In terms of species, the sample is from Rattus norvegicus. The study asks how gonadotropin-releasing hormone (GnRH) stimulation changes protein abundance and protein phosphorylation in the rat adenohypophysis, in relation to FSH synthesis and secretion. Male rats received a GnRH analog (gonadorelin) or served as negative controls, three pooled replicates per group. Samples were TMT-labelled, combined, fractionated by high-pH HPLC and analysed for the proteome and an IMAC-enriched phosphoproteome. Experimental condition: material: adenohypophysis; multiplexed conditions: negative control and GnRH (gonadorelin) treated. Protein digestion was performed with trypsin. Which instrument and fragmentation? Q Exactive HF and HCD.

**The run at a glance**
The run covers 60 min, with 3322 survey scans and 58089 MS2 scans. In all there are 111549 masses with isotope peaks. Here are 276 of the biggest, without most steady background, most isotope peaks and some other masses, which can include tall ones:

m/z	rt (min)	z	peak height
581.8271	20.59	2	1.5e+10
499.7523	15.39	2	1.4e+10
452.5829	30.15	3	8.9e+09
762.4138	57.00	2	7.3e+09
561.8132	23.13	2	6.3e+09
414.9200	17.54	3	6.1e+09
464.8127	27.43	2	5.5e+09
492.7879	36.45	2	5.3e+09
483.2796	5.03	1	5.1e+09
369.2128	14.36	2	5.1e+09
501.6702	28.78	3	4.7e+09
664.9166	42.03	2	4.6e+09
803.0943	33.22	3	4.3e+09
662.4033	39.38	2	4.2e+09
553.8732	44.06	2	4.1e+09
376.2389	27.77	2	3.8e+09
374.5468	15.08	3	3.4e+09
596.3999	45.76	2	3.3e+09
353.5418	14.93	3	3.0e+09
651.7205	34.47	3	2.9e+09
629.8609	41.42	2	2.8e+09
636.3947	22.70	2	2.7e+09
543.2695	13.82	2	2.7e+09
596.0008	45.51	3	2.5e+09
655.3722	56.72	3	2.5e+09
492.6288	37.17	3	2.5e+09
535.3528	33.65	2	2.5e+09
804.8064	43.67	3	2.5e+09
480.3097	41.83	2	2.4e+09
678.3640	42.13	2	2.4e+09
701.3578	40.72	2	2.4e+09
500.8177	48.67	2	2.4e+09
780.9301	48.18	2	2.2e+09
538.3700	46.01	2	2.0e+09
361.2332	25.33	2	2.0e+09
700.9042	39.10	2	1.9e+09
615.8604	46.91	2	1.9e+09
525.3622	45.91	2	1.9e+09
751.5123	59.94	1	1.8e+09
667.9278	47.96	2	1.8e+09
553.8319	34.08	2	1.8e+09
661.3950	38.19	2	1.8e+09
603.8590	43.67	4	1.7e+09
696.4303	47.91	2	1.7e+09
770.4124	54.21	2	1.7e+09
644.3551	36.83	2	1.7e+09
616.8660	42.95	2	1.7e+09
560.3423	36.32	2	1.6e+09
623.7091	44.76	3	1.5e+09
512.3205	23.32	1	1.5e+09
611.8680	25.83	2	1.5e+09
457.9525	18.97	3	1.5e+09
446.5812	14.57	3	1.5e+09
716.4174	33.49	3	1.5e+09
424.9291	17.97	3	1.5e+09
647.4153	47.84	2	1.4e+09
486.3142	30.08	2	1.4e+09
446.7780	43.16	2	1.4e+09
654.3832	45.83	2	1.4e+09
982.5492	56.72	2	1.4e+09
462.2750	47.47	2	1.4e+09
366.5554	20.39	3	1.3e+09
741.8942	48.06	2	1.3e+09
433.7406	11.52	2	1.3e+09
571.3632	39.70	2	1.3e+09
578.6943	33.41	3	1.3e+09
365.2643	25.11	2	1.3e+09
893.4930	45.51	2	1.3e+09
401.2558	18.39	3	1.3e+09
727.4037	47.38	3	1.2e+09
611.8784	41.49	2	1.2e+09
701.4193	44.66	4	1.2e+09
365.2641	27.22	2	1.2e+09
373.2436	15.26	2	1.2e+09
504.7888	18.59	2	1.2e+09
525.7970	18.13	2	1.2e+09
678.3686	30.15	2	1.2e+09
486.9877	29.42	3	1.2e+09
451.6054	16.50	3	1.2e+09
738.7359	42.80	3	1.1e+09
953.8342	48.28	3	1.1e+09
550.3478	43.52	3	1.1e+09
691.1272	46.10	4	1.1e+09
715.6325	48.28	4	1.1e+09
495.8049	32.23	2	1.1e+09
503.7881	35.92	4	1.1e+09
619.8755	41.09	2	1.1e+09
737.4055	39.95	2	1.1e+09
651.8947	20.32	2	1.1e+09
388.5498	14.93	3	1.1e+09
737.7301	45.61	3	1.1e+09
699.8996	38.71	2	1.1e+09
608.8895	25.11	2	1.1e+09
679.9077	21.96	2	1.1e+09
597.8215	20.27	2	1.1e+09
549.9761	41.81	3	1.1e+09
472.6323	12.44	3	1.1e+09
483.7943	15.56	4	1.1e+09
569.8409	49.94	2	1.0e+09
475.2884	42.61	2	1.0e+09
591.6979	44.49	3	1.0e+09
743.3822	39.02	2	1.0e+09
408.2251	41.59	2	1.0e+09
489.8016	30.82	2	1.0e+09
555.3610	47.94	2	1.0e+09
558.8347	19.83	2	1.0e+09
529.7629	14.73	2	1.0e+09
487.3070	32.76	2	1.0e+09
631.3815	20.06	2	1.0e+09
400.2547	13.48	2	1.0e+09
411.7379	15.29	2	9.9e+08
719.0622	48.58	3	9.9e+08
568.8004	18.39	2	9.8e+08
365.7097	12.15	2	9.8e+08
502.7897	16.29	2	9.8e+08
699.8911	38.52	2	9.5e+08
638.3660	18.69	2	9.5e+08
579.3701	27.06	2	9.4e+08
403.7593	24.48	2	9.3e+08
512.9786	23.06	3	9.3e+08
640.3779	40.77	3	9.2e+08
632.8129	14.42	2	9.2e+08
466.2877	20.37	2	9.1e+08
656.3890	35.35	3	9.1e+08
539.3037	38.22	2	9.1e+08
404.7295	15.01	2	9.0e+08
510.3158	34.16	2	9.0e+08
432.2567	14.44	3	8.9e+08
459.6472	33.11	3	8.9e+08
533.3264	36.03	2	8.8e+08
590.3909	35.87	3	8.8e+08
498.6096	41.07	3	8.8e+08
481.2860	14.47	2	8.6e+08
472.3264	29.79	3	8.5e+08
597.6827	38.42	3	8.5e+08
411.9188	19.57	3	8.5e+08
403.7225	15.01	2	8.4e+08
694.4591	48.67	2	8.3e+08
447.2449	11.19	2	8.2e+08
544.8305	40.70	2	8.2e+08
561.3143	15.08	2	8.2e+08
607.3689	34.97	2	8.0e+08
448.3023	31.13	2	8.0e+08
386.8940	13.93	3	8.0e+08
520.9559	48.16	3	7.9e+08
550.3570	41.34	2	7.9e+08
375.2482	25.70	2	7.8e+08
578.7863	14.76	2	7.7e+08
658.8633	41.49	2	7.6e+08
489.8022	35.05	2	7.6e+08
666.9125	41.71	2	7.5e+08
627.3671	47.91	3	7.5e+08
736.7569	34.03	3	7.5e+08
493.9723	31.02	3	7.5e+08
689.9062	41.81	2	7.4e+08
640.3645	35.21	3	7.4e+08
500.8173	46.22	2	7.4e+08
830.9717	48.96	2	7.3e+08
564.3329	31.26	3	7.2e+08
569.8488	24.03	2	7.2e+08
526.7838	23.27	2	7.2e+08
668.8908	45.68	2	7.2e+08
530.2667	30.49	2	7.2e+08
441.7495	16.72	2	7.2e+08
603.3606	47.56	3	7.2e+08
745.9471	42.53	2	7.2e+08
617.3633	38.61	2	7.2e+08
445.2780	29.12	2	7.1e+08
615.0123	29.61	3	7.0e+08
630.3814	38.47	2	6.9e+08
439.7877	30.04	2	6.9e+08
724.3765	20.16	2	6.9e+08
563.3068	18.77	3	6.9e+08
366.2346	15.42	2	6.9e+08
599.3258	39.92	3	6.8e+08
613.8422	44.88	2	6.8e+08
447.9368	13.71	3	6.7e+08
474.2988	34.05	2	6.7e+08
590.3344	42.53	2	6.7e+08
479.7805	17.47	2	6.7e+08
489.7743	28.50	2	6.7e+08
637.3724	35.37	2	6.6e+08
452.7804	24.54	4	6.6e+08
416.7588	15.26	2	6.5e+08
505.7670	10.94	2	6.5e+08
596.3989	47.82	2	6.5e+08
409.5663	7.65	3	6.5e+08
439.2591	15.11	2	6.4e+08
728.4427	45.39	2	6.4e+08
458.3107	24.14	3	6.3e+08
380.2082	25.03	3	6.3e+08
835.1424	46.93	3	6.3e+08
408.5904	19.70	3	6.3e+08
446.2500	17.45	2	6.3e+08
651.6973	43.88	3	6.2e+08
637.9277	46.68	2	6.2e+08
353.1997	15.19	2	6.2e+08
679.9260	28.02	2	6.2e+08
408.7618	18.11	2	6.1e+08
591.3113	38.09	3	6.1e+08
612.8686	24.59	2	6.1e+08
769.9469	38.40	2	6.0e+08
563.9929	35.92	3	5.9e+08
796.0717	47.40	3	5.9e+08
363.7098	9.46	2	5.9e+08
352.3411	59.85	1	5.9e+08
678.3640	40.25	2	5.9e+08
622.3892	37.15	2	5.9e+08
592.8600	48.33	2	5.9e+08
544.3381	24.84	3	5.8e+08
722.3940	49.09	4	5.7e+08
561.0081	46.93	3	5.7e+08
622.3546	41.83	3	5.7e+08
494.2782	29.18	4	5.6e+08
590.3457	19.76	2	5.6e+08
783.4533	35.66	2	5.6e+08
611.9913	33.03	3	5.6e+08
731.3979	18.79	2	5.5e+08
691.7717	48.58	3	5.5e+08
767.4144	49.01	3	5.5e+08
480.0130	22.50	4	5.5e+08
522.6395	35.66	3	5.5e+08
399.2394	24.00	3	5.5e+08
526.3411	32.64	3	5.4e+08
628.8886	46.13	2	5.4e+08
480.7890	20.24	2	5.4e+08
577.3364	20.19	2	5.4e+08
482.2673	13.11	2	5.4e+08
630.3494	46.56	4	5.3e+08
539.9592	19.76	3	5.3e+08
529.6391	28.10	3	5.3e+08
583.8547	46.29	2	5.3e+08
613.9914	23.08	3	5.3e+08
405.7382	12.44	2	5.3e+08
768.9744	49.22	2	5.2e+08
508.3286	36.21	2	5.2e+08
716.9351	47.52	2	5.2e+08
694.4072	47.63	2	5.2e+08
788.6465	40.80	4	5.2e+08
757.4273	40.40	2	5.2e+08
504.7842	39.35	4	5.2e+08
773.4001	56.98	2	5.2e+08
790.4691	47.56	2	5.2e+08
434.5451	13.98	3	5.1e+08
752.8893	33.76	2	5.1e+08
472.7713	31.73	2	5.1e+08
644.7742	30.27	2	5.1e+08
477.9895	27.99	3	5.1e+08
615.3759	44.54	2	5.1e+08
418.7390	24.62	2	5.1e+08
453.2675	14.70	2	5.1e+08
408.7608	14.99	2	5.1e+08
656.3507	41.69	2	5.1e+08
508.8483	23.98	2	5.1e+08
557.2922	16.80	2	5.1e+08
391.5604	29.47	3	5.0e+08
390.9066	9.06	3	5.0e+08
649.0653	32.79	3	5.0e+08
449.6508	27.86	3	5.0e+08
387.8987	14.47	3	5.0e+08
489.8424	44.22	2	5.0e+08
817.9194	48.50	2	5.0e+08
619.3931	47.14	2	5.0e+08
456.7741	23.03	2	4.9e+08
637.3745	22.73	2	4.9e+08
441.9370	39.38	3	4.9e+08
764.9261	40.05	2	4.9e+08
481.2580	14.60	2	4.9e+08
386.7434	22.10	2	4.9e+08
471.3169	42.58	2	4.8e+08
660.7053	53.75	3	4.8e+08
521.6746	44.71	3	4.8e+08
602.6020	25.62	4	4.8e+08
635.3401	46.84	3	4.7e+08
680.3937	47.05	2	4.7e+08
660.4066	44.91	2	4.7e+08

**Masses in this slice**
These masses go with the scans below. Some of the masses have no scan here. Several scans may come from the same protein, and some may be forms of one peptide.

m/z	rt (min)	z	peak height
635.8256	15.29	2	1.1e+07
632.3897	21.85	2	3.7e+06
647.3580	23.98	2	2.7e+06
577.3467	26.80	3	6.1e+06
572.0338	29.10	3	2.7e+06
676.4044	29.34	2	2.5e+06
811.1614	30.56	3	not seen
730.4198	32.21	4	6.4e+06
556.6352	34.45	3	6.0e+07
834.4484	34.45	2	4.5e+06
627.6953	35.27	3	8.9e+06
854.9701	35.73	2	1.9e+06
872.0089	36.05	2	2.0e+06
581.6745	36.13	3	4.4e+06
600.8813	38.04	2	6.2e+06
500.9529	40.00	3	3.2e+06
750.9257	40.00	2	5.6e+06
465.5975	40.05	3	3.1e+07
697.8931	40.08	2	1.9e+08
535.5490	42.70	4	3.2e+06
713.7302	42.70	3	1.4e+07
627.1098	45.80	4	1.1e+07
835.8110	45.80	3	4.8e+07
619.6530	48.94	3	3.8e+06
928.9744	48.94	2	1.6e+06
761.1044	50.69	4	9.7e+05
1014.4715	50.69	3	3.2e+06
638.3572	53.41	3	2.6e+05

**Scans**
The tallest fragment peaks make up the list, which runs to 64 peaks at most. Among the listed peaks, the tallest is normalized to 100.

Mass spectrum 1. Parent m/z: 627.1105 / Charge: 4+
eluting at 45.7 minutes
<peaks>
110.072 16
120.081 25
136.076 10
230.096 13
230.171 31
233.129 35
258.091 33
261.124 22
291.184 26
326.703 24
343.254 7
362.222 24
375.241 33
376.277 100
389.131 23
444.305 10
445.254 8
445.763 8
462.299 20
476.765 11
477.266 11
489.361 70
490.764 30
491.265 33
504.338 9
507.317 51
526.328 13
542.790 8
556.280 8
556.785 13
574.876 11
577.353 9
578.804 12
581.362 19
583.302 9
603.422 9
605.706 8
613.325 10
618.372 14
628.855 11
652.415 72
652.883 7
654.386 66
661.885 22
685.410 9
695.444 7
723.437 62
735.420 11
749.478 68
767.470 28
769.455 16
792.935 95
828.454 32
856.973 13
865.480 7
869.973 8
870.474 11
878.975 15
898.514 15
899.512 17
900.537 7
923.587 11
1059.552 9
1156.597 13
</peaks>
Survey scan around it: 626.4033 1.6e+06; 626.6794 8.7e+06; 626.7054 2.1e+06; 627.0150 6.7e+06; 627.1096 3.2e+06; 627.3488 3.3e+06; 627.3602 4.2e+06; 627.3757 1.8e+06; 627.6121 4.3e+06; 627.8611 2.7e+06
Suggested sequence: [TMT6plex]-VIRPLDQPSSFDATPYIK[TMT6plex]
Match confidence: 0.99
From: Cullin-associated NEDD8-dissociated protein 1 (Cand1, P97536)
Assigned peaks: 120.081 = imm(F) | 136.076 = imm(Y) | 230.171 = whole tag | 233.129 = int(PY-CO) | 261.124 = int(PY) | 375.241 = y4++ | 376.277 = y1 | 462.299 = b6++ | 489.361 = y2 | 526.328 = b7++ | 618.372 = b9++ | 652.883 = b10-H2O++ | 661.885 = b10++ | 735.420 = b11++ | 749.478 = y4 | 792.935 = b12++ | 828.454 = b13++ | 869.973 = b14-H2O++ | 870.474 = b14-H2O++ 13C | 878.975 = b14++ | 923.587 = b6

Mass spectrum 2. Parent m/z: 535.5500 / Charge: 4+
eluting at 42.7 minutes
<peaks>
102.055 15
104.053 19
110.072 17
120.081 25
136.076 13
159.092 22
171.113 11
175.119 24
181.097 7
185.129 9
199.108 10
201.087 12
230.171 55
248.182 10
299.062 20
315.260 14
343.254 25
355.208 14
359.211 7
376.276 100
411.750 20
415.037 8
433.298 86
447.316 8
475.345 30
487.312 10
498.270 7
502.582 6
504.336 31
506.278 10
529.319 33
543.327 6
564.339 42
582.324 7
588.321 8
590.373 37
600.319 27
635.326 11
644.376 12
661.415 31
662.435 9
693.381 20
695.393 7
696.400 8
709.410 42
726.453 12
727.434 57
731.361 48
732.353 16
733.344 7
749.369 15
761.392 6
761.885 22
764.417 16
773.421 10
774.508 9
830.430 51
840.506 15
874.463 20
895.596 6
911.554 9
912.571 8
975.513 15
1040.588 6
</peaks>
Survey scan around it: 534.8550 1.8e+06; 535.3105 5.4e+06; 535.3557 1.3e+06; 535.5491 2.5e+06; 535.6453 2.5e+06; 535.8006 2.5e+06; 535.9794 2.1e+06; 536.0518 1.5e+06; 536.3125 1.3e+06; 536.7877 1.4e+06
Suggested sequence: [TMT6plex]-EFENWK[TMT6plex]DDLQK[TMT6plex]
Match confidence: 0.99
From: Similar to 9230105E10Rik protein (Trim5, F7FKX1)
Assigned peaks: 102.055 = imm(E) | 120.081 = imm(F) | 159.092 = imm(W) | 230.171 = whole tag | 359.211 = b1 | 376.276 = y1 | 487.312 = y2-NH3 | 504.336 = y2 | 506.278 = b2 | 588.321 = int(K[TMT6plex]DD) | 635.326 = b3 | 731.361 = b4-H2O | 749.369 = b4 | 761.885 = b8++ | 773.421 = int(NWK[TMT6plex]D)

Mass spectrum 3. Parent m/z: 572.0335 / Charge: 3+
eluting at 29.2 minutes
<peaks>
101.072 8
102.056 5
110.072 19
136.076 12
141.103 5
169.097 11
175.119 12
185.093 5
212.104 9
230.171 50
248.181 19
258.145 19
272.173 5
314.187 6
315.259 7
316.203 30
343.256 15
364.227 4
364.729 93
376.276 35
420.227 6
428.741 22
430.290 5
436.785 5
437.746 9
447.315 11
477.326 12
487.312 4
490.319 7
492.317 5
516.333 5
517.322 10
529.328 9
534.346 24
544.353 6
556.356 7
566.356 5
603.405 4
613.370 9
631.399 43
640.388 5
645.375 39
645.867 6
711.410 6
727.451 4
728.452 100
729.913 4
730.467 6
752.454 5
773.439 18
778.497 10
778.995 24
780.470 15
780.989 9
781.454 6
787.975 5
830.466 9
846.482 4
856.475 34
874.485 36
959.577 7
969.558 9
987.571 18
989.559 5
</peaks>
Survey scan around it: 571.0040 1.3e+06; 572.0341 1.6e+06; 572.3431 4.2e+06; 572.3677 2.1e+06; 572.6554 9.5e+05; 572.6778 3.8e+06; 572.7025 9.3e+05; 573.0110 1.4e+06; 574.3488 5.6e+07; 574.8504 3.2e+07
Suggested sequence: [TMT6plex]-LK[TMT6plex]GPEQLNK[TMT6plex]
Match confidence: 0.90
From: Potassium channel subfamily K member 10 (Kcnk10, Q9JIS4)
Assigned peaks: 101.072 = imm(Q) | 102.056 = imm(E) | 230.171 = whole tag | 315.259 = a1 | 343.256 = b1 | 376.276 = y1 | 490.319 = y2 | 492.317 = b5++ | 556.356 = b6++ | 566.356 = prec-NH3+++ | 603.405 = y3

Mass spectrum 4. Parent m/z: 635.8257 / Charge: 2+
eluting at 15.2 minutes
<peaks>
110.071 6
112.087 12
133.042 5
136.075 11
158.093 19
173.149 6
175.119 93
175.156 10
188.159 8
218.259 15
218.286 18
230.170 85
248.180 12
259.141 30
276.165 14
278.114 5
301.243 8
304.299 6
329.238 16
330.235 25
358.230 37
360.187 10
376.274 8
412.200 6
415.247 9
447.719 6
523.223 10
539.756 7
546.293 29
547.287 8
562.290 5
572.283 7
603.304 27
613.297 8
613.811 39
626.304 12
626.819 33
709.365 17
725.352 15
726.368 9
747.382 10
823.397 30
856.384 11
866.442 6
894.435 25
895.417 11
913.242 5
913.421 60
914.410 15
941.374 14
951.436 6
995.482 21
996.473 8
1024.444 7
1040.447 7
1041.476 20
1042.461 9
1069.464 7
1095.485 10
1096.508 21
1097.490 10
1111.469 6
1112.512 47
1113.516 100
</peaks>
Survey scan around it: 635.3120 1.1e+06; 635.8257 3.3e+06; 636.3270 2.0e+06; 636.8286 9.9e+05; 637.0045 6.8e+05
Suggested sequence: [TMT6plex]-QGMYNATTR
Match confidence: 0.99
From: Aflatoxin B1 aldehyde reductase member 2 (Akr7a2, Q8CG45)
Assigned peaks: 112.087 = imm(R-NH3) | 136.075 = imm(Y) | 158.093 = y1-NH3 | 175.119 = y1 | 230.170 = whole tag | 259.141 = y2-NH3 | 276.165 = y2 | 278.114 = int(YN) | 330.235 = a1 | 358.230 = b1 | 360.187 = y3-NH3 | 415.247 = b2 | 546.293 = b3 | 562.290 = y5 | 626.819 = prec-H2O++ | 709.365 = b4 | 725.352 = y6 | 823.397 = b5 | 856.384 = y7 | 866.442 = a6 | 894.435 = b6 | 895.417 = y8-H2O | 913.421 = y8 | 995.482 = b7 | 1096.508 = b8

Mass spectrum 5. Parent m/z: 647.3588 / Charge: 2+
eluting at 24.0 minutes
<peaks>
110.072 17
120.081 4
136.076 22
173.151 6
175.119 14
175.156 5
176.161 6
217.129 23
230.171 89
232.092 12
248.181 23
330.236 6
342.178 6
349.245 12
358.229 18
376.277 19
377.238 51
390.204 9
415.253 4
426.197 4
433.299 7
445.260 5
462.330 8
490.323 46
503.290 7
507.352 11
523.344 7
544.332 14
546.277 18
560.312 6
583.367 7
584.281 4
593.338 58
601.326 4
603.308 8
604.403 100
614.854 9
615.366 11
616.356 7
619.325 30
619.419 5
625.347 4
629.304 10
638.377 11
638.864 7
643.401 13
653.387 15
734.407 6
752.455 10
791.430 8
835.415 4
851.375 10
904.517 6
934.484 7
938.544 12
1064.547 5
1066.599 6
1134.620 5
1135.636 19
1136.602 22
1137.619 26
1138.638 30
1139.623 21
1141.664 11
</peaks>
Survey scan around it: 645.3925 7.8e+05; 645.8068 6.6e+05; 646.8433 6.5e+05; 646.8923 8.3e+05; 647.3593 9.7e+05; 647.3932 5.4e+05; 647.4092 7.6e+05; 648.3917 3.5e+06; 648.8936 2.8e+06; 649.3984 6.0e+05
Suggested sequence: [TMT6plex]-C[Carbamidomethyl]LGPTC[Carbamidomethyl]K[TMT6plex]
Match confidence: 0.90
From: Beta-adducin (Add2, Q05764)
Assigned peaks: 230.171 = whole tag | 376.277 = y1 | 390.204 = b1 | 503.290 = b2 | 560.312 = b3 | 734.407 = y4 | 791.430 = y5 | 904.517 = y6

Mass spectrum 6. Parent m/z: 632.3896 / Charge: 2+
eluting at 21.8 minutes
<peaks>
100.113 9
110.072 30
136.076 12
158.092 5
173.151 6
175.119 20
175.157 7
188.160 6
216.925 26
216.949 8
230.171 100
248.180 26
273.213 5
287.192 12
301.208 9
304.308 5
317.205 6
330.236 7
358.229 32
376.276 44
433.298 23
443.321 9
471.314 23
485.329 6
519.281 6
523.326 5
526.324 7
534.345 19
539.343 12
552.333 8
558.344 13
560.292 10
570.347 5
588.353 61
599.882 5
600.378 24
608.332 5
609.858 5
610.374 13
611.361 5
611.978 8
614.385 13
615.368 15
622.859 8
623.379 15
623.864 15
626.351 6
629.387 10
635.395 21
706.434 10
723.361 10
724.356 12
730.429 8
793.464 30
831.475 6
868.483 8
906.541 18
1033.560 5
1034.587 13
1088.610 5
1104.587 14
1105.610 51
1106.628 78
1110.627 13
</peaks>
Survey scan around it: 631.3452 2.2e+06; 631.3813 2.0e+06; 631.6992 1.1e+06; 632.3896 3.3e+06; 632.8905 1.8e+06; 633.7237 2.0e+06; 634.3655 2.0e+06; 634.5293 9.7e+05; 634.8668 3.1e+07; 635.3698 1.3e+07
Suggested sequence: [TMT6plex]-GAISATTGK[TMT6plex]
Match confidence: 0.99
From: RCG19966 (Tspyl4, F7EPM0)
Assigned peaks: 230.171 = whole tag | 287.192 = b1 | 330.236 = a2 | 358.229 = b2 | 376.276 = y1 | 433.298 = y2 | 443.321 = a3 | 471.314 = b3 | 534.345 = y3 | 558.344 = b4 | 623.379 = prec-H2O++ | 629.387 = b5 | 635.395 = y4 | 706.434 = y5 | 730.429 = b6 | 793.464 = y6 | 831.475 = b7 | 906.541 = y7

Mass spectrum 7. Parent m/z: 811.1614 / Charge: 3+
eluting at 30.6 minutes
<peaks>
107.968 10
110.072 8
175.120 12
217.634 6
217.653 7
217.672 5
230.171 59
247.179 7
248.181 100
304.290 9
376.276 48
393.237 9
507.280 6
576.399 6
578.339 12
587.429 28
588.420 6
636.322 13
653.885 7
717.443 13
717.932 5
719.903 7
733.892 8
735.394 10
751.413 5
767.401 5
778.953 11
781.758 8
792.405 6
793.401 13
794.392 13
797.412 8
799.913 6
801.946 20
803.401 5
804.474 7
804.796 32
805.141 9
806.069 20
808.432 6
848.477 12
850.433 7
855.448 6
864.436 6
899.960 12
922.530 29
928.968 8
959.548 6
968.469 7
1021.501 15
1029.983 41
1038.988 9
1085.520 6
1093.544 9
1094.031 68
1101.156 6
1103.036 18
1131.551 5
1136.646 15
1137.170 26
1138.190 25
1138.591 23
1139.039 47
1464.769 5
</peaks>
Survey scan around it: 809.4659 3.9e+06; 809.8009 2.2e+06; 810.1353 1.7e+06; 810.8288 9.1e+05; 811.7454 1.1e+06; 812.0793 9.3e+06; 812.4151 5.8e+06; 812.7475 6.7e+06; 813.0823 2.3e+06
Suggested sequence: [TMT6plex]-K[TMT6plex]PPTDEELK[TMT6plex]ETVK[TMT6plex] as its M+1 isotope
Match confidence: 0.45
From: Protein DEK (Dek, Q6AXS3), if the peptide is right
Assigned peaks: 230.171 = whole tag | 376.276 = y1 | 576.399 = y3 | 587.429 = b1 | 717.443 = y8++ | 805.141 = prec-NH3+++ | 922.530 = y12++

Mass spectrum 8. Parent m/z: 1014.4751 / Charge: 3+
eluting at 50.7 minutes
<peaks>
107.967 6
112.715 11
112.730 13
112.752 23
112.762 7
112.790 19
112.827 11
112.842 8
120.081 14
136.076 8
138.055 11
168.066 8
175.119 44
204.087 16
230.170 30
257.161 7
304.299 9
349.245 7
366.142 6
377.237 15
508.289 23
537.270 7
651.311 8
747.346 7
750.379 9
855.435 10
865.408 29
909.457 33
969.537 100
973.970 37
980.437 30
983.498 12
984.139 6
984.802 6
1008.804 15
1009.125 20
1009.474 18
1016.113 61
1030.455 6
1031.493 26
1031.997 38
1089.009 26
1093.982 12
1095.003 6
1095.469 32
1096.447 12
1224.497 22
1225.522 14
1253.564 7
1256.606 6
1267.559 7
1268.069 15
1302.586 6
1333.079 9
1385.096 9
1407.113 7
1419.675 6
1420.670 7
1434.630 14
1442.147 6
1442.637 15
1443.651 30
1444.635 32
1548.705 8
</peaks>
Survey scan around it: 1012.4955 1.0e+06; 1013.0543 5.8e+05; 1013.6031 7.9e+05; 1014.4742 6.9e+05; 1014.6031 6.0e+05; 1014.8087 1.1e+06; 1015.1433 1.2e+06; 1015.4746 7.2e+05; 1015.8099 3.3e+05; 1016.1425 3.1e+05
Suggested sequence: [TMT6plex]-FC[Carbamidomethyl]NVDDDELREYC[Carbamidomethyl]IQAFESFVR
Match confidence: 0.99
From: Cullin-associated NEDD8-dissociated protein 1 (Cand1, P97536)
Assigned peaks: 120.081 = imm(F) | 136.076 = imm(Y) | 175.119 = y1 | 230.170 = whole tag | 257.161 = y2-NH3 | 349.245 = a1 | 377.237 = b1 | 508.289 = y4 | 537.270 = b2 | 651.311 = b3 | 747.346 = b10++ | 750.379 = b4 | 855.435 = y7 | 865.408 = b5 | 909.457 = y14++ | 973.970 = y15++ | 980.437 = b6 | 983.498 = y8 | 1008.804 = prec-NH3+++ | 1031.493 = y16++ | 1031.997 = y16++ 13C | 1089.009 = y17++ | 1093.982 = b15++ | 1095.469 = b7 | 1224.497 = b8 | 1256.606 = y10 | 1267.559 = b18++ | 1268.069 = b18++ 13C | 1302.586 = b19-NH3++ | 1333.079 = y21++ | 1419.675 = y11 | 1420.670 = y11 13C | 1548.705 = y12

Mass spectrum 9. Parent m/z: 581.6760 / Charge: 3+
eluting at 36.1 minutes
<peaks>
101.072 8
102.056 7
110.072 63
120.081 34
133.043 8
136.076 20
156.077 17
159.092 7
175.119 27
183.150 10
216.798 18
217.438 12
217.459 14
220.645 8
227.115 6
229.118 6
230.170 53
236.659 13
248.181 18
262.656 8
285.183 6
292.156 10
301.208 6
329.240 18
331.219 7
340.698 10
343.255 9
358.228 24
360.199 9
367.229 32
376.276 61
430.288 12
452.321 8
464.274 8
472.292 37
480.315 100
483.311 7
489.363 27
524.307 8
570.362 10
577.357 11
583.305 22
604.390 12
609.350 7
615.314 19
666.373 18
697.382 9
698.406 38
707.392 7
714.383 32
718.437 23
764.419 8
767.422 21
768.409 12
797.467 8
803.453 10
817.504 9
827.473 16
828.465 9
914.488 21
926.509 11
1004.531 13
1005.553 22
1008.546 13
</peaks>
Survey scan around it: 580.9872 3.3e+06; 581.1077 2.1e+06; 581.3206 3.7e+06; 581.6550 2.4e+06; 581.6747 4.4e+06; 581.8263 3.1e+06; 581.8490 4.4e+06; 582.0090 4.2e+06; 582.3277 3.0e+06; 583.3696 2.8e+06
Suggested sequence: [TMT6plex]-VPGSQVEVNDIK[TMT6plex]
Match confidence: 0.99
From: SLIT-ROBO Rho GTPase activating protein 3 (Srgap3, A0A8I6GHT9)
Assigned peaks: 101.072 = imm(Q) | 102.056 = imm(E) | 230.170 = whole tag | 329.240 = b1 | 376.276 = y1 | 483.311 = b3 | 489.363 = y2 | 604.390 = y3 | 698.406 = b5 | 718.437 = y4 | 797.467 = b6 | 817.504 = y5 | 926.509 = b7 | 1008.546 = b8-NH3

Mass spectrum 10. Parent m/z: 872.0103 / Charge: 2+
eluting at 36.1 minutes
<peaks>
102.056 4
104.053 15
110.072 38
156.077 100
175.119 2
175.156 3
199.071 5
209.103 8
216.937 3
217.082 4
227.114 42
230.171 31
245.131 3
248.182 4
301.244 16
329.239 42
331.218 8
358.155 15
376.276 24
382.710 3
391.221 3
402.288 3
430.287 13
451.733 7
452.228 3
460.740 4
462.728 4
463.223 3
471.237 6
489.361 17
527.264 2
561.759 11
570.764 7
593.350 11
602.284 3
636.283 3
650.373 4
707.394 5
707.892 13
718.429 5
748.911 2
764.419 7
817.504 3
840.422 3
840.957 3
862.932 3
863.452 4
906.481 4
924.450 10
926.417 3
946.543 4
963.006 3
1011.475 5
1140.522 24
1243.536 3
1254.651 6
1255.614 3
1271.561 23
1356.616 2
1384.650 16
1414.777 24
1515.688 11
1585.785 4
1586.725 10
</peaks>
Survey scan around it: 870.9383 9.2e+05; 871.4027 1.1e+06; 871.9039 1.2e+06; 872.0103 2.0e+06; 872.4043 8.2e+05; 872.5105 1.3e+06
The same neutral mass as scan 9, in a different charge state and at about the same time. The peaks in common include that scan's b1, y1, y2, y4 and y5.
Suggested sequence: [TMT6plex]-VPGSQVEVNDIK[TMT6plex]
Match confidence: 0.99
From: SLIT-ROBO Rho GTPase activating protein 3 (Srgap3, A0A8I6GHT9)
Assigned peaks: 102.056 = imm(E) | 230.171 = whole tag | 301.244 = a1 | 329.239 = b1 | 376.276 = y1 | 489.361 = y2 | 707.892 = y11++ | 718.429 = y4 | 817.504 = y5 | 946.543 = y6 | 1254.651 = b10 | 1414.777 = y11

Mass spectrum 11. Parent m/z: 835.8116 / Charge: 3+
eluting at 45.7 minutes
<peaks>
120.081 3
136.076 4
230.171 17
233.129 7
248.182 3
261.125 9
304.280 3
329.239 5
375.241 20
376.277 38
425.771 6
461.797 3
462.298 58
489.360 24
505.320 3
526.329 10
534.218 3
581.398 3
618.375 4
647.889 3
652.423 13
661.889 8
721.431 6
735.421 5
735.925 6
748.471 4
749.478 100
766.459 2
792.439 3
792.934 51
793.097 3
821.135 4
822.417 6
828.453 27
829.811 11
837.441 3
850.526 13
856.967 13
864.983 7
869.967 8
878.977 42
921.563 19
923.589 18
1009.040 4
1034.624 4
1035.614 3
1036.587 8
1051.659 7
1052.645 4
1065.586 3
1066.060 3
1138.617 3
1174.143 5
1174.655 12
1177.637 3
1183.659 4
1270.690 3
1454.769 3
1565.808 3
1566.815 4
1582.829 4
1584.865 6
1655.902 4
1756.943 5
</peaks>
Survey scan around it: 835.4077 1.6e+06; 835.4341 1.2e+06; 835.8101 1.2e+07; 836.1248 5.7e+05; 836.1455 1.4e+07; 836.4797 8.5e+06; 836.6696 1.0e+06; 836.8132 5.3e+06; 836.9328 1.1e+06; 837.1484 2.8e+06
The same neutral mass as scan 1, at another charge and at about the same time. The peaks in common include that scan's b11++, b12++, b13++, b14++, y1, y2, y4 and y4++.
Suggested sequence: [TMT6plex]-VIRPLDQPSSFDATPYIK[TMT6plex]
Match confidence: 0.99
From: Cullin-associated NEDD8-dissociated protein 1 (Cand1, P97536)
Assigned peaks: 120.081 = imm(F) | 136.076 = imm(Y) | 230.171 = whole tag | 233.129 = int(PY-CO) | 261.125 = int(PY) | 329.239 = b1 | 375.241 = y4++ | 376.277 = y1 | 425.771 = y5++ | 462.298 = b6++ | 489.360 = y2 | 526.329 = b7++ | 534.218 = int(PSSFD) | 581.398 = b3-NH3 | 618.375 = b9++ | 652.423 = y3 | 661.889 = b10++ | 735.421 = b11++ | 735.925 = b11++ 13C | 749.478 = y4 | 792.934 = b12++ | 828.453 = b13++ | 829.811 = prec-H2O+++ | 850.526 = y5 | 869.967 = b14-H2O++ | 878.977 = b14++ | 921.563 = y6 | 923.589 = b6 | 1009.040 = b16++ | 1034.624 = b7-NH3 | 1036.587 = y7 | 1051.659 = b7 | 1065.586 = b17++ | 1183.659 = y8 | 1270.690 = y9 | 1454.769 = y11 | 1565.808 = y12-NH3 | 1566.815 = y12-NH3 13C | 1582.829 = y12 | 1584.865 = b12 | 1655.902 = b13 | 1756.943 = b14

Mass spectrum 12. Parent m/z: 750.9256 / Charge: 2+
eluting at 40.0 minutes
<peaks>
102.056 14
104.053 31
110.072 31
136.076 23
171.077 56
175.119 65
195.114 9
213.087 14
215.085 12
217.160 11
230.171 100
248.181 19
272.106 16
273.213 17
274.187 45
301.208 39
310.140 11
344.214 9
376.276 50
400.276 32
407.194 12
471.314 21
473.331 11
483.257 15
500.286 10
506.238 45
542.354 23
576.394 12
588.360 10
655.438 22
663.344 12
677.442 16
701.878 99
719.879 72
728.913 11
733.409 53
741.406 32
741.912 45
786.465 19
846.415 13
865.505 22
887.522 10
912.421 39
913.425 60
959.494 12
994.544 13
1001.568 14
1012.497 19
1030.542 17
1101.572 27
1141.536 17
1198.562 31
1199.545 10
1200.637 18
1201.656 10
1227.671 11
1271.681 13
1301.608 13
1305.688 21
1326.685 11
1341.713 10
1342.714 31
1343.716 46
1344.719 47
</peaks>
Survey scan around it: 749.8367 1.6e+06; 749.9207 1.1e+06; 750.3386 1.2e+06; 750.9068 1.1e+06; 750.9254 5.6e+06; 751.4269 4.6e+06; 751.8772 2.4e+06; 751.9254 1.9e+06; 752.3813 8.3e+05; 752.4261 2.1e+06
Suggested sequence: [TMT6plex]-AVAALMTNPEVR
Match confidence: 0.99
From: Cullin-associated NEDD8-dissociated protein 2 (Cand2, Q9R0L4)
Assigned peaks: 102.056 = imm(E) | 104.053 = imm(M) | 175.119 = y1 | 230.171 = whole tag | 273.213 = a1 | 274.187 = y2 | 301.208 = b1 | 400.276 = b2 | 471.314 = b3 | 483.257 = y4-NH3 | 500.286 = y4 | 542.354 = b4 | 655.438 = b5 | 741.912 = prec-H2O++ | 846.415 = y7 | 887.522 = b7 | 959.494 = y8 | 1001.568 = b8 | 1030.542 = y9 | 1101.572 = y10 | 1200.637 = y11 | 1227.671 = b10

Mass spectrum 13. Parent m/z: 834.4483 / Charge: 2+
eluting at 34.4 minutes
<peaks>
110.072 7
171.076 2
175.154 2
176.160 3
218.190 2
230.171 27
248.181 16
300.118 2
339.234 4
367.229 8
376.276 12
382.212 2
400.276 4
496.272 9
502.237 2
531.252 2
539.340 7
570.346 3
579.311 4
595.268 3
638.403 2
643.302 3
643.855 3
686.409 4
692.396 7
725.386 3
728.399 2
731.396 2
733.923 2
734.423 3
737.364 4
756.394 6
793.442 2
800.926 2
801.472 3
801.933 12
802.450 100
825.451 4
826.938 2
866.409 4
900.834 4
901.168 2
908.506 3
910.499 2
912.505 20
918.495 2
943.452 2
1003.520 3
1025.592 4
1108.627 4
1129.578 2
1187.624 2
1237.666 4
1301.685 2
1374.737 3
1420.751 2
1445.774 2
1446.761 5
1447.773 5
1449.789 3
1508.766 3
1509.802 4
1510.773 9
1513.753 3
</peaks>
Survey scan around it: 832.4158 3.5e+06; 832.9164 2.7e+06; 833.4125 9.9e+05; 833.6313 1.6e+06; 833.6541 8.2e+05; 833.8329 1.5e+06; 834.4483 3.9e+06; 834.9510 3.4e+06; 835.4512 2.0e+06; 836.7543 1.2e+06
Suggested sequence: [TMT6plex]-HEM[Oxidation]LPEFYK[TMT6plex]
Match confidence: 0.99
From: Cullin-associated NEDD8-dissociated protein 1 (Cand1, P97536)
Assigned peaks: 110.072 = imm(H) | 230.171 = whole tag | 339.234 = a1 | 367.229 = b1 | 376.276 = y1 | 496.272 = b2 | 539.340 = y2 | 579.311 = b3-CH4SO | 686.409 = y3 | 692.396 = b4-CH4SO | 728.399 = a4 | 756.394 = b4 | 802.450 = prec-CH4SO++ | 825.451 = prec-H2O++ | 912.505 = y5 | 918.495 = b6-CH4SO | 1025.592 = y6 | 1108.627 = y7-CH4SO | 1237.666 = y8-CH4SO

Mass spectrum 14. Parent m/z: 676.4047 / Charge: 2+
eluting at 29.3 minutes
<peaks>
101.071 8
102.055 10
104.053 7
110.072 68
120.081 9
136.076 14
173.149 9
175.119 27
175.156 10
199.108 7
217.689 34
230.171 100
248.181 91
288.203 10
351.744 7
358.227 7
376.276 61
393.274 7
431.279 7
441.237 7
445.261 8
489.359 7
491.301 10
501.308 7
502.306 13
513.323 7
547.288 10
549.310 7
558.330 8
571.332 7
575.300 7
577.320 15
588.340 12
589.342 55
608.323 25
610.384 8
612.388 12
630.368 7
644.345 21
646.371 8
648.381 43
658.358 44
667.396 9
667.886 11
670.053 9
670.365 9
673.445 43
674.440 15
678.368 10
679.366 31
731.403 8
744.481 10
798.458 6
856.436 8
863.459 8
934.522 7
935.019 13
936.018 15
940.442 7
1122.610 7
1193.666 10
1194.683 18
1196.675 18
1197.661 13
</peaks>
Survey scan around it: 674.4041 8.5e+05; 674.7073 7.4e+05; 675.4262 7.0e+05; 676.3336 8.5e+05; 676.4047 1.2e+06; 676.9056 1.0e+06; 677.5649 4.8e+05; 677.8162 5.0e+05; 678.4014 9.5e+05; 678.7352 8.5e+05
Suggested sequence: [TMT6plex]-TNYAPSIK[TMT6plex]
Match confidence: 0.50
Other candidates: [TMT6plex]-TNYAPSLK[TMT6plex] (0.50)
From: Ig-like domain-containing protein (A0ABK0LH71)
Assigned peaks for the leading candidate: 136.076 = imm(Y) | 230.171 = whole tag | 376.276 = y1 | 445.261 = b2 | 489.359 = y2 | 608.323 = b3 | 667.396 = prec-H2O++ | 667.886 = prec-NH3++ | 673.445 = y4 | 679.366 = b4 | 744.481 = y5

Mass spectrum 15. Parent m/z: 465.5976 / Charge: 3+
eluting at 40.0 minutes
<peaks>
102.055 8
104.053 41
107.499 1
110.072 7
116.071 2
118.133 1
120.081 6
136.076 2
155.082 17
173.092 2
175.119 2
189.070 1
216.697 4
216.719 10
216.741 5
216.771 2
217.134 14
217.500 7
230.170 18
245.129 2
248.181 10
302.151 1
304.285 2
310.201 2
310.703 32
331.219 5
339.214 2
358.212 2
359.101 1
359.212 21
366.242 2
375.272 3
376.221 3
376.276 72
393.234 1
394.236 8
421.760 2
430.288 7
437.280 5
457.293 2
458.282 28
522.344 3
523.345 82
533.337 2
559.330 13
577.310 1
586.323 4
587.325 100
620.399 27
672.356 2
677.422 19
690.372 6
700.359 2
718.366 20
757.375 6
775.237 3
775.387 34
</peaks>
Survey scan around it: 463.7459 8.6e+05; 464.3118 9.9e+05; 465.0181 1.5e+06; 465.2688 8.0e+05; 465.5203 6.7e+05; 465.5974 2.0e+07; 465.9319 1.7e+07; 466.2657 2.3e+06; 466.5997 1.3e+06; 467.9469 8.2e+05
Suggested sequence: [TMT6plex]-EVEMGPFK[TMT6plex]
Match confidence: 0.99
From: Cullin-associated NEDD8-dissociated protein 1 (Cand1, P97536) (or a close relative)
Assigned peaks: 102.055 = imm(E) | 104.053 = imm(M) | 120.081 = imm(F) | 155.082 = int(GP) | 189.070 = int(MG) | 217.134 = int(PF-CO) | 230.170 = whole tag | 245.129 = int(PF) | 302.151 = int(GPF) | 310.703 = y3++ | 331.219 = a1 | 339.214 = y4++ | 359.212 = b1 | 376.276 = y1 | 430.288 = a2 | 458.282 = b2 | 523.345 = y2 | 559.330 = a3 | 587.325 = b3 | 620.399 = y3 | 677.422 = y4 | 690.372 = a4 | 700.359 = b4-H2O | 718.366 = b4 | 757.375 = b5-H2O | 775.387 = b5

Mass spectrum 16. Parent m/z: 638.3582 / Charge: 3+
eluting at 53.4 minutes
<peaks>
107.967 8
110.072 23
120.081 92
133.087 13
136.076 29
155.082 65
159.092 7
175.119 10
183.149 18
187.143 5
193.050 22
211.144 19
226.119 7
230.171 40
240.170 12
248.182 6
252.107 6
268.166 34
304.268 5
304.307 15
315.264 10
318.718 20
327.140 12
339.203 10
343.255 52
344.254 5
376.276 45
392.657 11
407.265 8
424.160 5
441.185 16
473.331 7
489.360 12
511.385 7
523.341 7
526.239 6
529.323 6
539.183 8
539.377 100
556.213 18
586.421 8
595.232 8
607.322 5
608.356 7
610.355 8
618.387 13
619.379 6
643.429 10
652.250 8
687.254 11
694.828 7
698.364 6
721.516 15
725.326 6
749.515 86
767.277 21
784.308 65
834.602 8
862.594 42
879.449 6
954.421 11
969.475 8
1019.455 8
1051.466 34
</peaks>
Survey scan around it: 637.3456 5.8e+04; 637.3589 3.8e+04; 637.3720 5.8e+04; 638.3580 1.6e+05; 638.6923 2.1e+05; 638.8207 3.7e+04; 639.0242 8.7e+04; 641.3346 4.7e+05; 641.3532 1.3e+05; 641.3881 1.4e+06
Suggested sequence: [Acetyl]-M[Oxidation]DLGFWSRLLFIK[TMT6plex]
Match confidence: 0.25
From: RCG30449, isoform CRA_b (rCG_30449, A6JFL3), if the peptide is right
Assigned peaks: 120.081 = imm(F) | 159.092 = imm(W) | 230.171 = whole tag | 318.718 = y3++ | 376.276 = y1 | 489.360 = y2 | 526.239 = b8++ | 749.515 = y4 | 862.594 = y5 | 1051.466 = b8

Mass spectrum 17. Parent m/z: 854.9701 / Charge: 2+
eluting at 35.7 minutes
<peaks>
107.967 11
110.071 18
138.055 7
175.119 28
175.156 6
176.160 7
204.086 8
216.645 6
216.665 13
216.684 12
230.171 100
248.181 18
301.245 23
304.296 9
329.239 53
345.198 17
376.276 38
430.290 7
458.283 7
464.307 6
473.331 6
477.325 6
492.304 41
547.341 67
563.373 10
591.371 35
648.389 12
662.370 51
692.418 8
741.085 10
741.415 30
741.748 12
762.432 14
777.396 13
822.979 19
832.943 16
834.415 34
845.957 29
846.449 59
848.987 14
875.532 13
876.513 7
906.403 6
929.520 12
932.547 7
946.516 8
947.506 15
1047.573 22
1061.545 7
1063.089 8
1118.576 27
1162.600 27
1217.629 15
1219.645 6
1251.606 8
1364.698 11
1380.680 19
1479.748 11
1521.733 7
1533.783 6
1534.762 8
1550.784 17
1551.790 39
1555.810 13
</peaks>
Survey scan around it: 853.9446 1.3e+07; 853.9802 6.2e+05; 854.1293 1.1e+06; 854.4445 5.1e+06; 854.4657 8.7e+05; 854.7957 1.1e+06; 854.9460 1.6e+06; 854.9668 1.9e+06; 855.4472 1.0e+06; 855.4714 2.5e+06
Suggested sequence: none found

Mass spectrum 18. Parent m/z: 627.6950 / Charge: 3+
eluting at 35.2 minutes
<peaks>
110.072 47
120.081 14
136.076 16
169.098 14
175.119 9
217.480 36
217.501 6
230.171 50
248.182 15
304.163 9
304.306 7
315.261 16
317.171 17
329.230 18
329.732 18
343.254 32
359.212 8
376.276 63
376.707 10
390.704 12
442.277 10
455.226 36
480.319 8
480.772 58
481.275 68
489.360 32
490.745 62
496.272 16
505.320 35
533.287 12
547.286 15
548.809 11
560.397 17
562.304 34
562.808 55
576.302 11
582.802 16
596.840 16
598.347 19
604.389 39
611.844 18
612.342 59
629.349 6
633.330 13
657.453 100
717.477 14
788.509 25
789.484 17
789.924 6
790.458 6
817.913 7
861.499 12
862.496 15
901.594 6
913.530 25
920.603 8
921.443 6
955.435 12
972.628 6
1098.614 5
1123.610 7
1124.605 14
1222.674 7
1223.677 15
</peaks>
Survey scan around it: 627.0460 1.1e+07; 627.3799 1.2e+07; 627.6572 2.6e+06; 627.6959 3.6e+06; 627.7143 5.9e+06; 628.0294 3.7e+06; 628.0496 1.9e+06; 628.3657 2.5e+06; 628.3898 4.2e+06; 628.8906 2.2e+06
Suggested sequence: [TMT6plex]-EHHFEAIALVEK[TMT6plex]
Match confidence: 0.99
From: Aflatoxin B1 aldehyde reductase member 2 (Akr7a2, Q8CG45)
Assigned peaks: 110.072 = imm(H) | 120.081 = imm(F) | 230.171 = whole tag | 317.171 = b3++ | 359.212 = b1 | 376.276 = y1 | 390.704 = b4++ | 455.226 = b5++ | 490.745 = b6++ | 496.272 = b2 | 505.320 = y2 | 547.286 = b7++ | 582.802 = b8++ | 604.389 = y3 | 633.330 = b3 | 717.477 = y4 | 788.509 = y5 | 901.594 = y6 | 972.628 = y7
Likely also present: [TMT6plex]-K[TMT6plex]EEDYVPALK[TMT6plex] (3+), giving 489.360 = y2 | 560.397 = y3 | 657.453 = y4 | 1123.610 = b5 | 1222.674 = b6

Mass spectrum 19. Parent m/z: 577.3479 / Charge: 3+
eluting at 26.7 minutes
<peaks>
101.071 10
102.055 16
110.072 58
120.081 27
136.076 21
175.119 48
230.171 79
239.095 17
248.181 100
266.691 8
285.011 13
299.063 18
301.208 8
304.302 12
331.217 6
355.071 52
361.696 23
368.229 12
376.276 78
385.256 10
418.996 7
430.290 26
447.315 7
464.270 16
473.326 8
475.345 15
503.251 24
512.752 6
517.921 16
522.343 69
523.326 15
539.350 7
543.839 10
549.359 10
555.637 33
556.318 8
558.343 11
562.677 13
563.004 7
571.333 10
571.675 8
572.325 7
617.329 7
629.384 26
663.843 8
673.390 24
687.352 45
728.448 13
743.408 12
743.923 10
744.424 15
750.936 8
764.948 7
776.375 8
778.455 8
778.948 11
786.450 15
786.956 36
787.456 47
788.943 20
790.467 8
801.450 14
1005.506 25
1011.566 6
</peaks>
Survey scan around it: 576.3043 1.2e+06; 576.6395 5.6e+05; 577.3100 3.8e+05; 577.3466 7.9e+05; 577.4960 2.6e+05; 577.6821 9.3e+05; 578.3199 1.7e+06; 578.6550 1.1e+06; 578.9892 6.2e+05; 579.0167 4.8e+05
Suggested sequence: no confident match

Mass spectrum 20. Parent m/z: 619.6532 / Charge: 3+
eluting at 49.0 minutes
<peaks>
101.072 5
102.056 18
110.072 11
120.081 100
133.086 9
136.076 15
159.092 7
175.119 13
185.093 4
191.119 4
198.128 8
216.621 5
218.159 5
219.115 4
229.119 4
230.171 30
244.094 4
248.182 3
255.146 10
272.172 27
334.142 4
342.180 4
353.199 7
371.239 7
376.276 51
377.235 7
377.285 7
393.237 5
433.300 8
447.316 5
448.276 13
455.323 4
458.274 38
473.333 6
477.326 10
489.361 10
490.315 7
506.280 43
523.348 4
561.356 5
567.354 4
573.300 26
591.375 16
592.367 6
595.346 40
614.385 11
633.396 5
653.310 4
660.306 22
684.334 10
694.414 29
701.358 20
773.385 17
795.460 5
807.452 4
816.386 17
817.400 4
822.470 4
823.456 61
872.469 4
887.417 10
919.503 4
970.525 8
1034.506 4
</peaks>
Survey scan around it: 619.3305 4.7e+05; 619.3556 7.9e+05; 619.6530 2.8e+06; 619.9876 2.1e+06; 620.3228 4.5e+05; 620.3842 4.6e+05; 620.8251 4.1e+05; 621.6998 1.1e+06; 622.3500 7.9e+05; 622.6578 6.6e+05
Suggested sequence: [TMT6plex]-FAFVEFADQN[Deamidated]SVPR
Match confidence: 0.99
From: Splicing regulatory glutamine/lysine-rich protein 1 (Srek1, Q9JKL7)
Assigned peaks: 101.072 = imm(Q) | 102.056 = imm(E) | 120.081 = imm(F) | 175.119 = y1 | 191.119 = int(AF-CO) | 219.115 = int(AF) | 229.119 = int(VE) | 230.171 = whole tag | 244.094 = int(DQ) | 255.146 = y2-NH3 | 272.172 = y2 | 334.142 = int(FAD) | 342.180 = y6-H2O++ | 371.239 = y3 | 377.235 = b1 | 448.276 = b2 | 458.274 = y4 | 567.354 = a3 | 573.300 = y5 | 595.346 = b3 | 684.334 = y6-NH3 | 694.414 = b4 | 701.358 = y6 | 795.460 = a5 | 816.386 = y7 | 823.456 = b5 | 887.417 = y8 | 970.525 = b6

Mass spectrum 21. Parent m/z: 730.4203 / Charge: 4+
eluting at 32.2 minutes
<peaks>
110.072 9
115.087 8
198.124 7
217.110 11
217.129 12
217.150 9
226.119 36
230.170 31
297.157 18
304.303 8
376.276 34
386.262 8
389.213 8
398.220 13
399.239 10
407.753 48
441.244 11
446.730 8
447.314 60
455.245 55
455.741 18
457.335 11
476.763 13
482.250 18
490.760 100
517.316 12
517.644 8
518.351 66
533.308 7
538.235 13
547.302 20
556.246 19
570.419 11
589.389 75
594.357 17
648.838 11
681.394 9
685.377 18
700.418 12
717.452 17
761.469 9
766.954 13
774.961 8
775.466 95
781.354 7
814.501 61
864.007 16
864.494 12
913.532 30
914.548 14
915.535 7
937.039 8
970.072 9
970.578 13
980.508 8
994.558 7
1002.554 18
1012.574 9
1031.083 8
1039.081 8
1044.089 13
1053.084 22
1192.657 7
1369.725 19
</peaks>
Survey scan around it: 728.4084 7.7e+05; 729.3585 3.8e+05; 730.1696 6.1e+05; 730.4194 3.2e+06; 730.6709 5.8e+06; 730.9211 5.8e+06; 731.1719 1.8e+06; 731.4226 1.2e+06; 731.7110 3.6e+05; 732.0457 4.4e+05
Suggested sequence: [TMT6plex]-INHSNNAIVK[TMT6plex]PPEMTPQAAAK[TMT6plex]
Match confidence: 0.99
From: Splicing regulatory glutamine/lysine-rich protein 1 (Srek1, Q9JKL7)
Assigned peaks: 110.072 = imm(H) | 198.124 = int(PQ-CO) | 226.119 = int(PQ) | 230.170 = whole tag | 297.157 = int(PQA) | 376.276 = y1 | 389.213 = b5-H2O++ | 398.220 = b5++ | 399.239 = y6-NH3++ | 407.753 = y6++ | 446.730 = b6-NH3++ | 447.314 = y2 | 455.245 = b6++ | 457.335 = int(VK[TMT6plex]) | 482.250 = b7-NH3++ | 490.760 = b7++ | 517.316 = b10+++ | 518.351 = y3 | 547.302 = b8++ | 556.246 = int(PPEMT) | 570.419 = int(IVK[TMT6plex]) | 589.389 = y4 | 594.357 = b3 | 681.394 = b4 | 685.377 = y11++ | 700.418 = y5-NH3 | 717.452 = y5 | 766.954 = b10-NH3++ | 775.466 = b10++ | 814.501 = y6 | 864.007 = y12++ | 913.532 = y13++ | 915.535 = y7 | 937.039 = b13++ | 970.072 = y14++ | 970.578 = y14++ 13C | 980.508 = b7 | 1002.554 = b14++ | 1044.089 = b15-H2O++ | 1053.084 = b15++ | 1192.657 = b9 | 1369.725 = y11

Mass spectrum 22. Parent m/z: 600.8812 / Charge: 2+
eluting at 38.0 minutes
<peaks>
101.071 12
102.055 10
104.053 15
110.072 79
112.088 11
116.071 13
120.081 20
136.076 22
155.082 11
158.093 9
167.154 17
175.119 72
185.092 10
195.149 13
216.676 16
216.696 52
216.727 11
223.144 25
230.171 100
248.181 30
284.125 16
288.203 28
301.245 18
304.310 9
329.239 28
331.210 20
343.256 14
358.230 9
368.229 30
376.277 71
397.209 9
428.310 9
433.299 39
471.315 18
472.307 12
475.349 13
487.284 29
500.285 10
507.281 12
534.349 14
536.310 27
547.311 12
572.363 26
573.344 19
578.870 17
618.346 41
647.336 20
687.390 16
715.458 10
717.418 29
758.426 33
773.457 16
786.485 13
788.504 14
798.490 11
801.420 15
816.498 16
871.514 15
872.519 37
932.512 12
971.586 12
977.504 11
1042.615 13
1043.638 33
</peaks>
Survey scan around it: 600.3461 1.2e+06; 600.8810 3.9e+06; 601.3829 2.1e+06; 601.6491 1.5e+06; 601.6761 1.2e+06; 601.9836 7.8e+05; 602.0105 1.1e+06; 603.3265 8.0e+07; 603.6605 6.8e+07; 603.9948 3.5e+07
Suggested sequence: [TMT6plex]-VVSLSTPIR
Match confidence: 0.99
From: RCG19966 (Tspyl4, F7EPM0)
Assigned peaks: 112.088 = imm(R-NH3) | 158.093 = y1-NH3 | 175.119 = y1 | 230.171 = whole tag | 288.203 = y2 | 301.245 = a1 | 329.239 = b1 | 368.229 = y3-NH3 | 428.310 = b2 | 573.344 = y5 | 715.458 = b5 | 773.457 = y7 | 788.504 = a6 | 798.490 = b6-H2O | 816.498 = b6 | 872.519 = y8
Likely also present: [TMT6plex]-SMVAVMDSDTTGK[TMT6plex] (3+), giving 376.277 = y1 | 433.299 = y2 | 534.349 = y3 | 547.311 = b3 | 618.346 = b4 | 717.418 = b5

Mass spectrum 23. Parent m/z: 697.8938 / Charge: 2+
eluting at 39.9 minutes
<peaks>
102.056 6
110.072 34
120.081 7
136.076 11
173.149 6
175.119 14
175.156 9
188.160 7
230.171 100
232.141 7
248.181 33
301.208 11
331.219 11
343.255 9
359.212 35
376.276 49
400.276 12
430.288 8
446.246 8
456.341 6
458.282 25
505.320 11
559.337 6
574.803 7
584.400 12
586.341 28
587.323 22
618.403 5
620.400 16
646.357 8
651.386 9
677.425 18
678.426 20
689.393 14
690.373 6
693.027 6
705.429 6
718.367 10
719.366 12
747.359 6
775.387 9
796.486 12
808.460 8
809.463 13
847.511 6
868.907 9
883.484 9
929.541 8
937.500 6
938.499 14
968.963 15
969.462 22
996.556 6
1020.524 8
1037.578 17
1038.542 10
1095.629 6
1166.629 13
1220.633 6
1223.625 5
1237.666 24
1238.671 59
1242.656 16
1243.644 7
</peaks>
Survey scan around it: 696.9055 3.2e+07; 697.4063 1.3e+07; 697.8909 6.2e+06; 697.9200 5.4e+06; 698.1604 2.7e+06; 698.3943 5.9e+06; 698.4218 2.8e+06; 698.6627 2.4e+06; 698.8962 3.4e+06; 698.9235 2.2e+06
The same neutral mass as scan 15, in a different charge state and at about the same time. The peaks in common include that scan's b1, b2, b3, b4, b5, y1, y3 and y4.
Suggested sequence: [TMT6plex]-EVEMGPFK[TMT6plex]
Match confidence: 0.99
From: Cullin-associated NEDD8-dissociated protein 1 (Cand1, P97536) (or a close relative)
Assigned peaks: 102.056 = imm(E) | 120.081 = imm(F) | 230.171 = whole tag | 331.219 = a1 | 359.212 = b1 | 376.276 = y1 | 430.288 = a2 | 458.282 = b2 | 559.337 = a3 | 587.323 = b3 | 620.400 = y3 | 677.425 = y4 | 690.373 = a4 | 718.367 = b4 | 775.387 = b5 | 808.460 = y5 | 937.500 = y6

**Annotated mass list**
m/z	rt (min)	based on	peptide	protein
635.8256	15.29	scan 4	[TMT6plex]-QGMYNATTR	Akr7a2
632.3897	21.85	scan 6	[TMT6plex]-GAISATTGK[TMT6plex]	Tspyl4
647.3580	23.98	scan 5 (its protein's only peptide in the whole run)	[TMT6plex]-C[Carbamidomethyl]LGPTC[Carbamidomethyl]K[TMT6plex]	Add2 (rests on one peptide)
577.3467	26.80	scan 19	not assigned	-
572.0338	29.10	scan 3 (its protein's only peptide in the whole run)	[TMT6plex]-LK[TMT6plex]GPEQLNK[TMT6plex]	Kcnk10 (rests on one peptide)
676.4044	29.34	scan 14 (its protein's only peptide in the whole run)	[TMT6plex]-TNYAPSIK[TMT6plex] (I or L uncertain)	Ig-like domain-containing protein (A0ABK0LH71) (rests on one peptide)
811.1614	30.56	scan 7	[TMT6plex]-K[TMT6plex]PPTDEELK[TMT6plex]ETVK[TMT6plex] as its M+1 isotope (only a guess)	Dek, if the peptide is right
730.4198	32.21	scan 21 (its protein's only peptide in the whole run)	[TMT6plex]-INHSNNAIVK[TMT6plex]PPEMTPQAAAK[TMT6plex]	Srek1 (rests on one peptide)
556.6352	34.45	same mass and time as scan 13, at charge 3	[TMT6plex]-HEM[Oxidation]LPEFYK[TMT6plex]	Cand1
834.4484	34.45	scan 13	[TMT6plex]-HEM[Oxidation]LPEFYK[TMT6plex]	Cand1
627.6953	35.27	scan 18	[TMT6plex]-EHHFEAIALVEK[TMT6plex]	Akr7a2
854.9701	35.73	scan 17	not assigned	-
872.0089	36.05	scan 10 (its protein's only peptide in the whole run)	[TMT6plex]-VPGSQVEVNDIK[TMT6plex]	Srgap3 (rests on one peptide)
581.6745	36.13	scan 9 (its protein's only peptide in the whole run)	[TMT6plex]-VPGSQVEVNDIK[TMT6plex]	Srgap3 (rests on one peptide)
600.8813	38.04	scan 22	[TMT6plex]-VVSLSTPIR	Tspyl4
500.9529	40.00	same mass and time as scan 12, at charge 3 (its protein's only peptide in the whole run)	[TMT6plex]-AVAALMTNPEVR	Cand2 (rests on one peptide)
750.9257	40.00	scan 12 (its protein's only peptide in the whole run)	[TMT6plex]-AVAALMTNPEVR	Cand2 (rests on one peptide)
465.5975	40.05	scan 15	[TMT6plex]-EVEMGPFK[TMT6plex]	Cand1 (or a close relative)
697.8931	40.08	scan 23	[TMT6plex]-EVEMGPFK[TMT6plex]	Cand1 (or a close relative)
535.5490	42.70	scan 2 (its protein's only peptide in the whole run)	[TMT6plex]-EFENWK[TMT6plex]DDLQK[TMT6plex]	Trim5 (rests on one peptide)
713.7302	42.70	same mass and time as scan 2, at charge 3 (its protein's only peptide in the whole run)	[TMT6plex]-EFENWK[TMT6plex]DDLQK[TMT6plex]	Trim5 (rests on one peptide)
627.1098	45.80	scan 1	[TMT6plex]-VIRPLDQPSSFDATPYIK[TMT6plex]	Cand1
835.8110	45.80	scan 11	[TMT6plex]-VIRPLDQPSSFDATPYIK[TMT6plex]	Cand1
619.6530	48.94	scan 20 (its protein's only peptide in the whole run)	[TMT6plex]-FAFVEFADQN[Deamidated]SVPR	Srek1 (rests on one peptide)
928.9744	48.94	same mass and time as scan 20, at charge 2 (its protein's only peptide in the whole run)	[TMT6plex]-FAFVEFADQN[Deamidated]SVPR	Srek1 (rests on one peptide)
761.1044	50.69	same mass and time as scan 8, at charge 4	[TMT6plex]-FC[Carbamidomethyl]NVDDDELREYC[Carbamidomethyl]IQAFESFVR	Cand1
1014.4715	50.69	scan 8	[TMT6plex]-FC[Carbamidomethyl]NVDDDELREYC[Carbamidomethyl]IQAFESFVR	Cand1
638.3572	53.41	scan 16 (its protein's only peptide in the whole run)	[Acetyl]-M[Oxidation]DLGFWSRLLFIK[TMT6plex] (only a guess)	RCG30449, isoform CRA_b (A6JFL3), if the peptide is right (rests on one peptide)

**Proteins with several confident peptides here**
- Scans 1, 8, 11, 13, 15 and 23: 4 peptides of Cullin-associated NEDD8-dissociated protein 1 (Cand1, P97536). These scans cover residues 263-284, 365-373, 549-566 and 1065-1072 of its 1230 residues. 1 of the peptides could also come from a close relative.
- Scans 4 and 18: 2 peptides of Aflatoxin B1 aldehyde reductase member 2 (Akr7a2, Q8CG45). These scans cover residues 205-213 and 275-286 of its 367 residues.
- Scans 6 and 22: 2 peptides of RCG19966 (Tspyl4, F7EPM0). These scans cover residues 150-158 and 316-324 of its 407 residues.
- Scans 20 and 21: 2 peptides of Splicing regulatory glutamine/lysine-rich protein 1 (Srek1, Q9JKL7). These scans cover residues 111-124 and 140-160 of its 494 residues.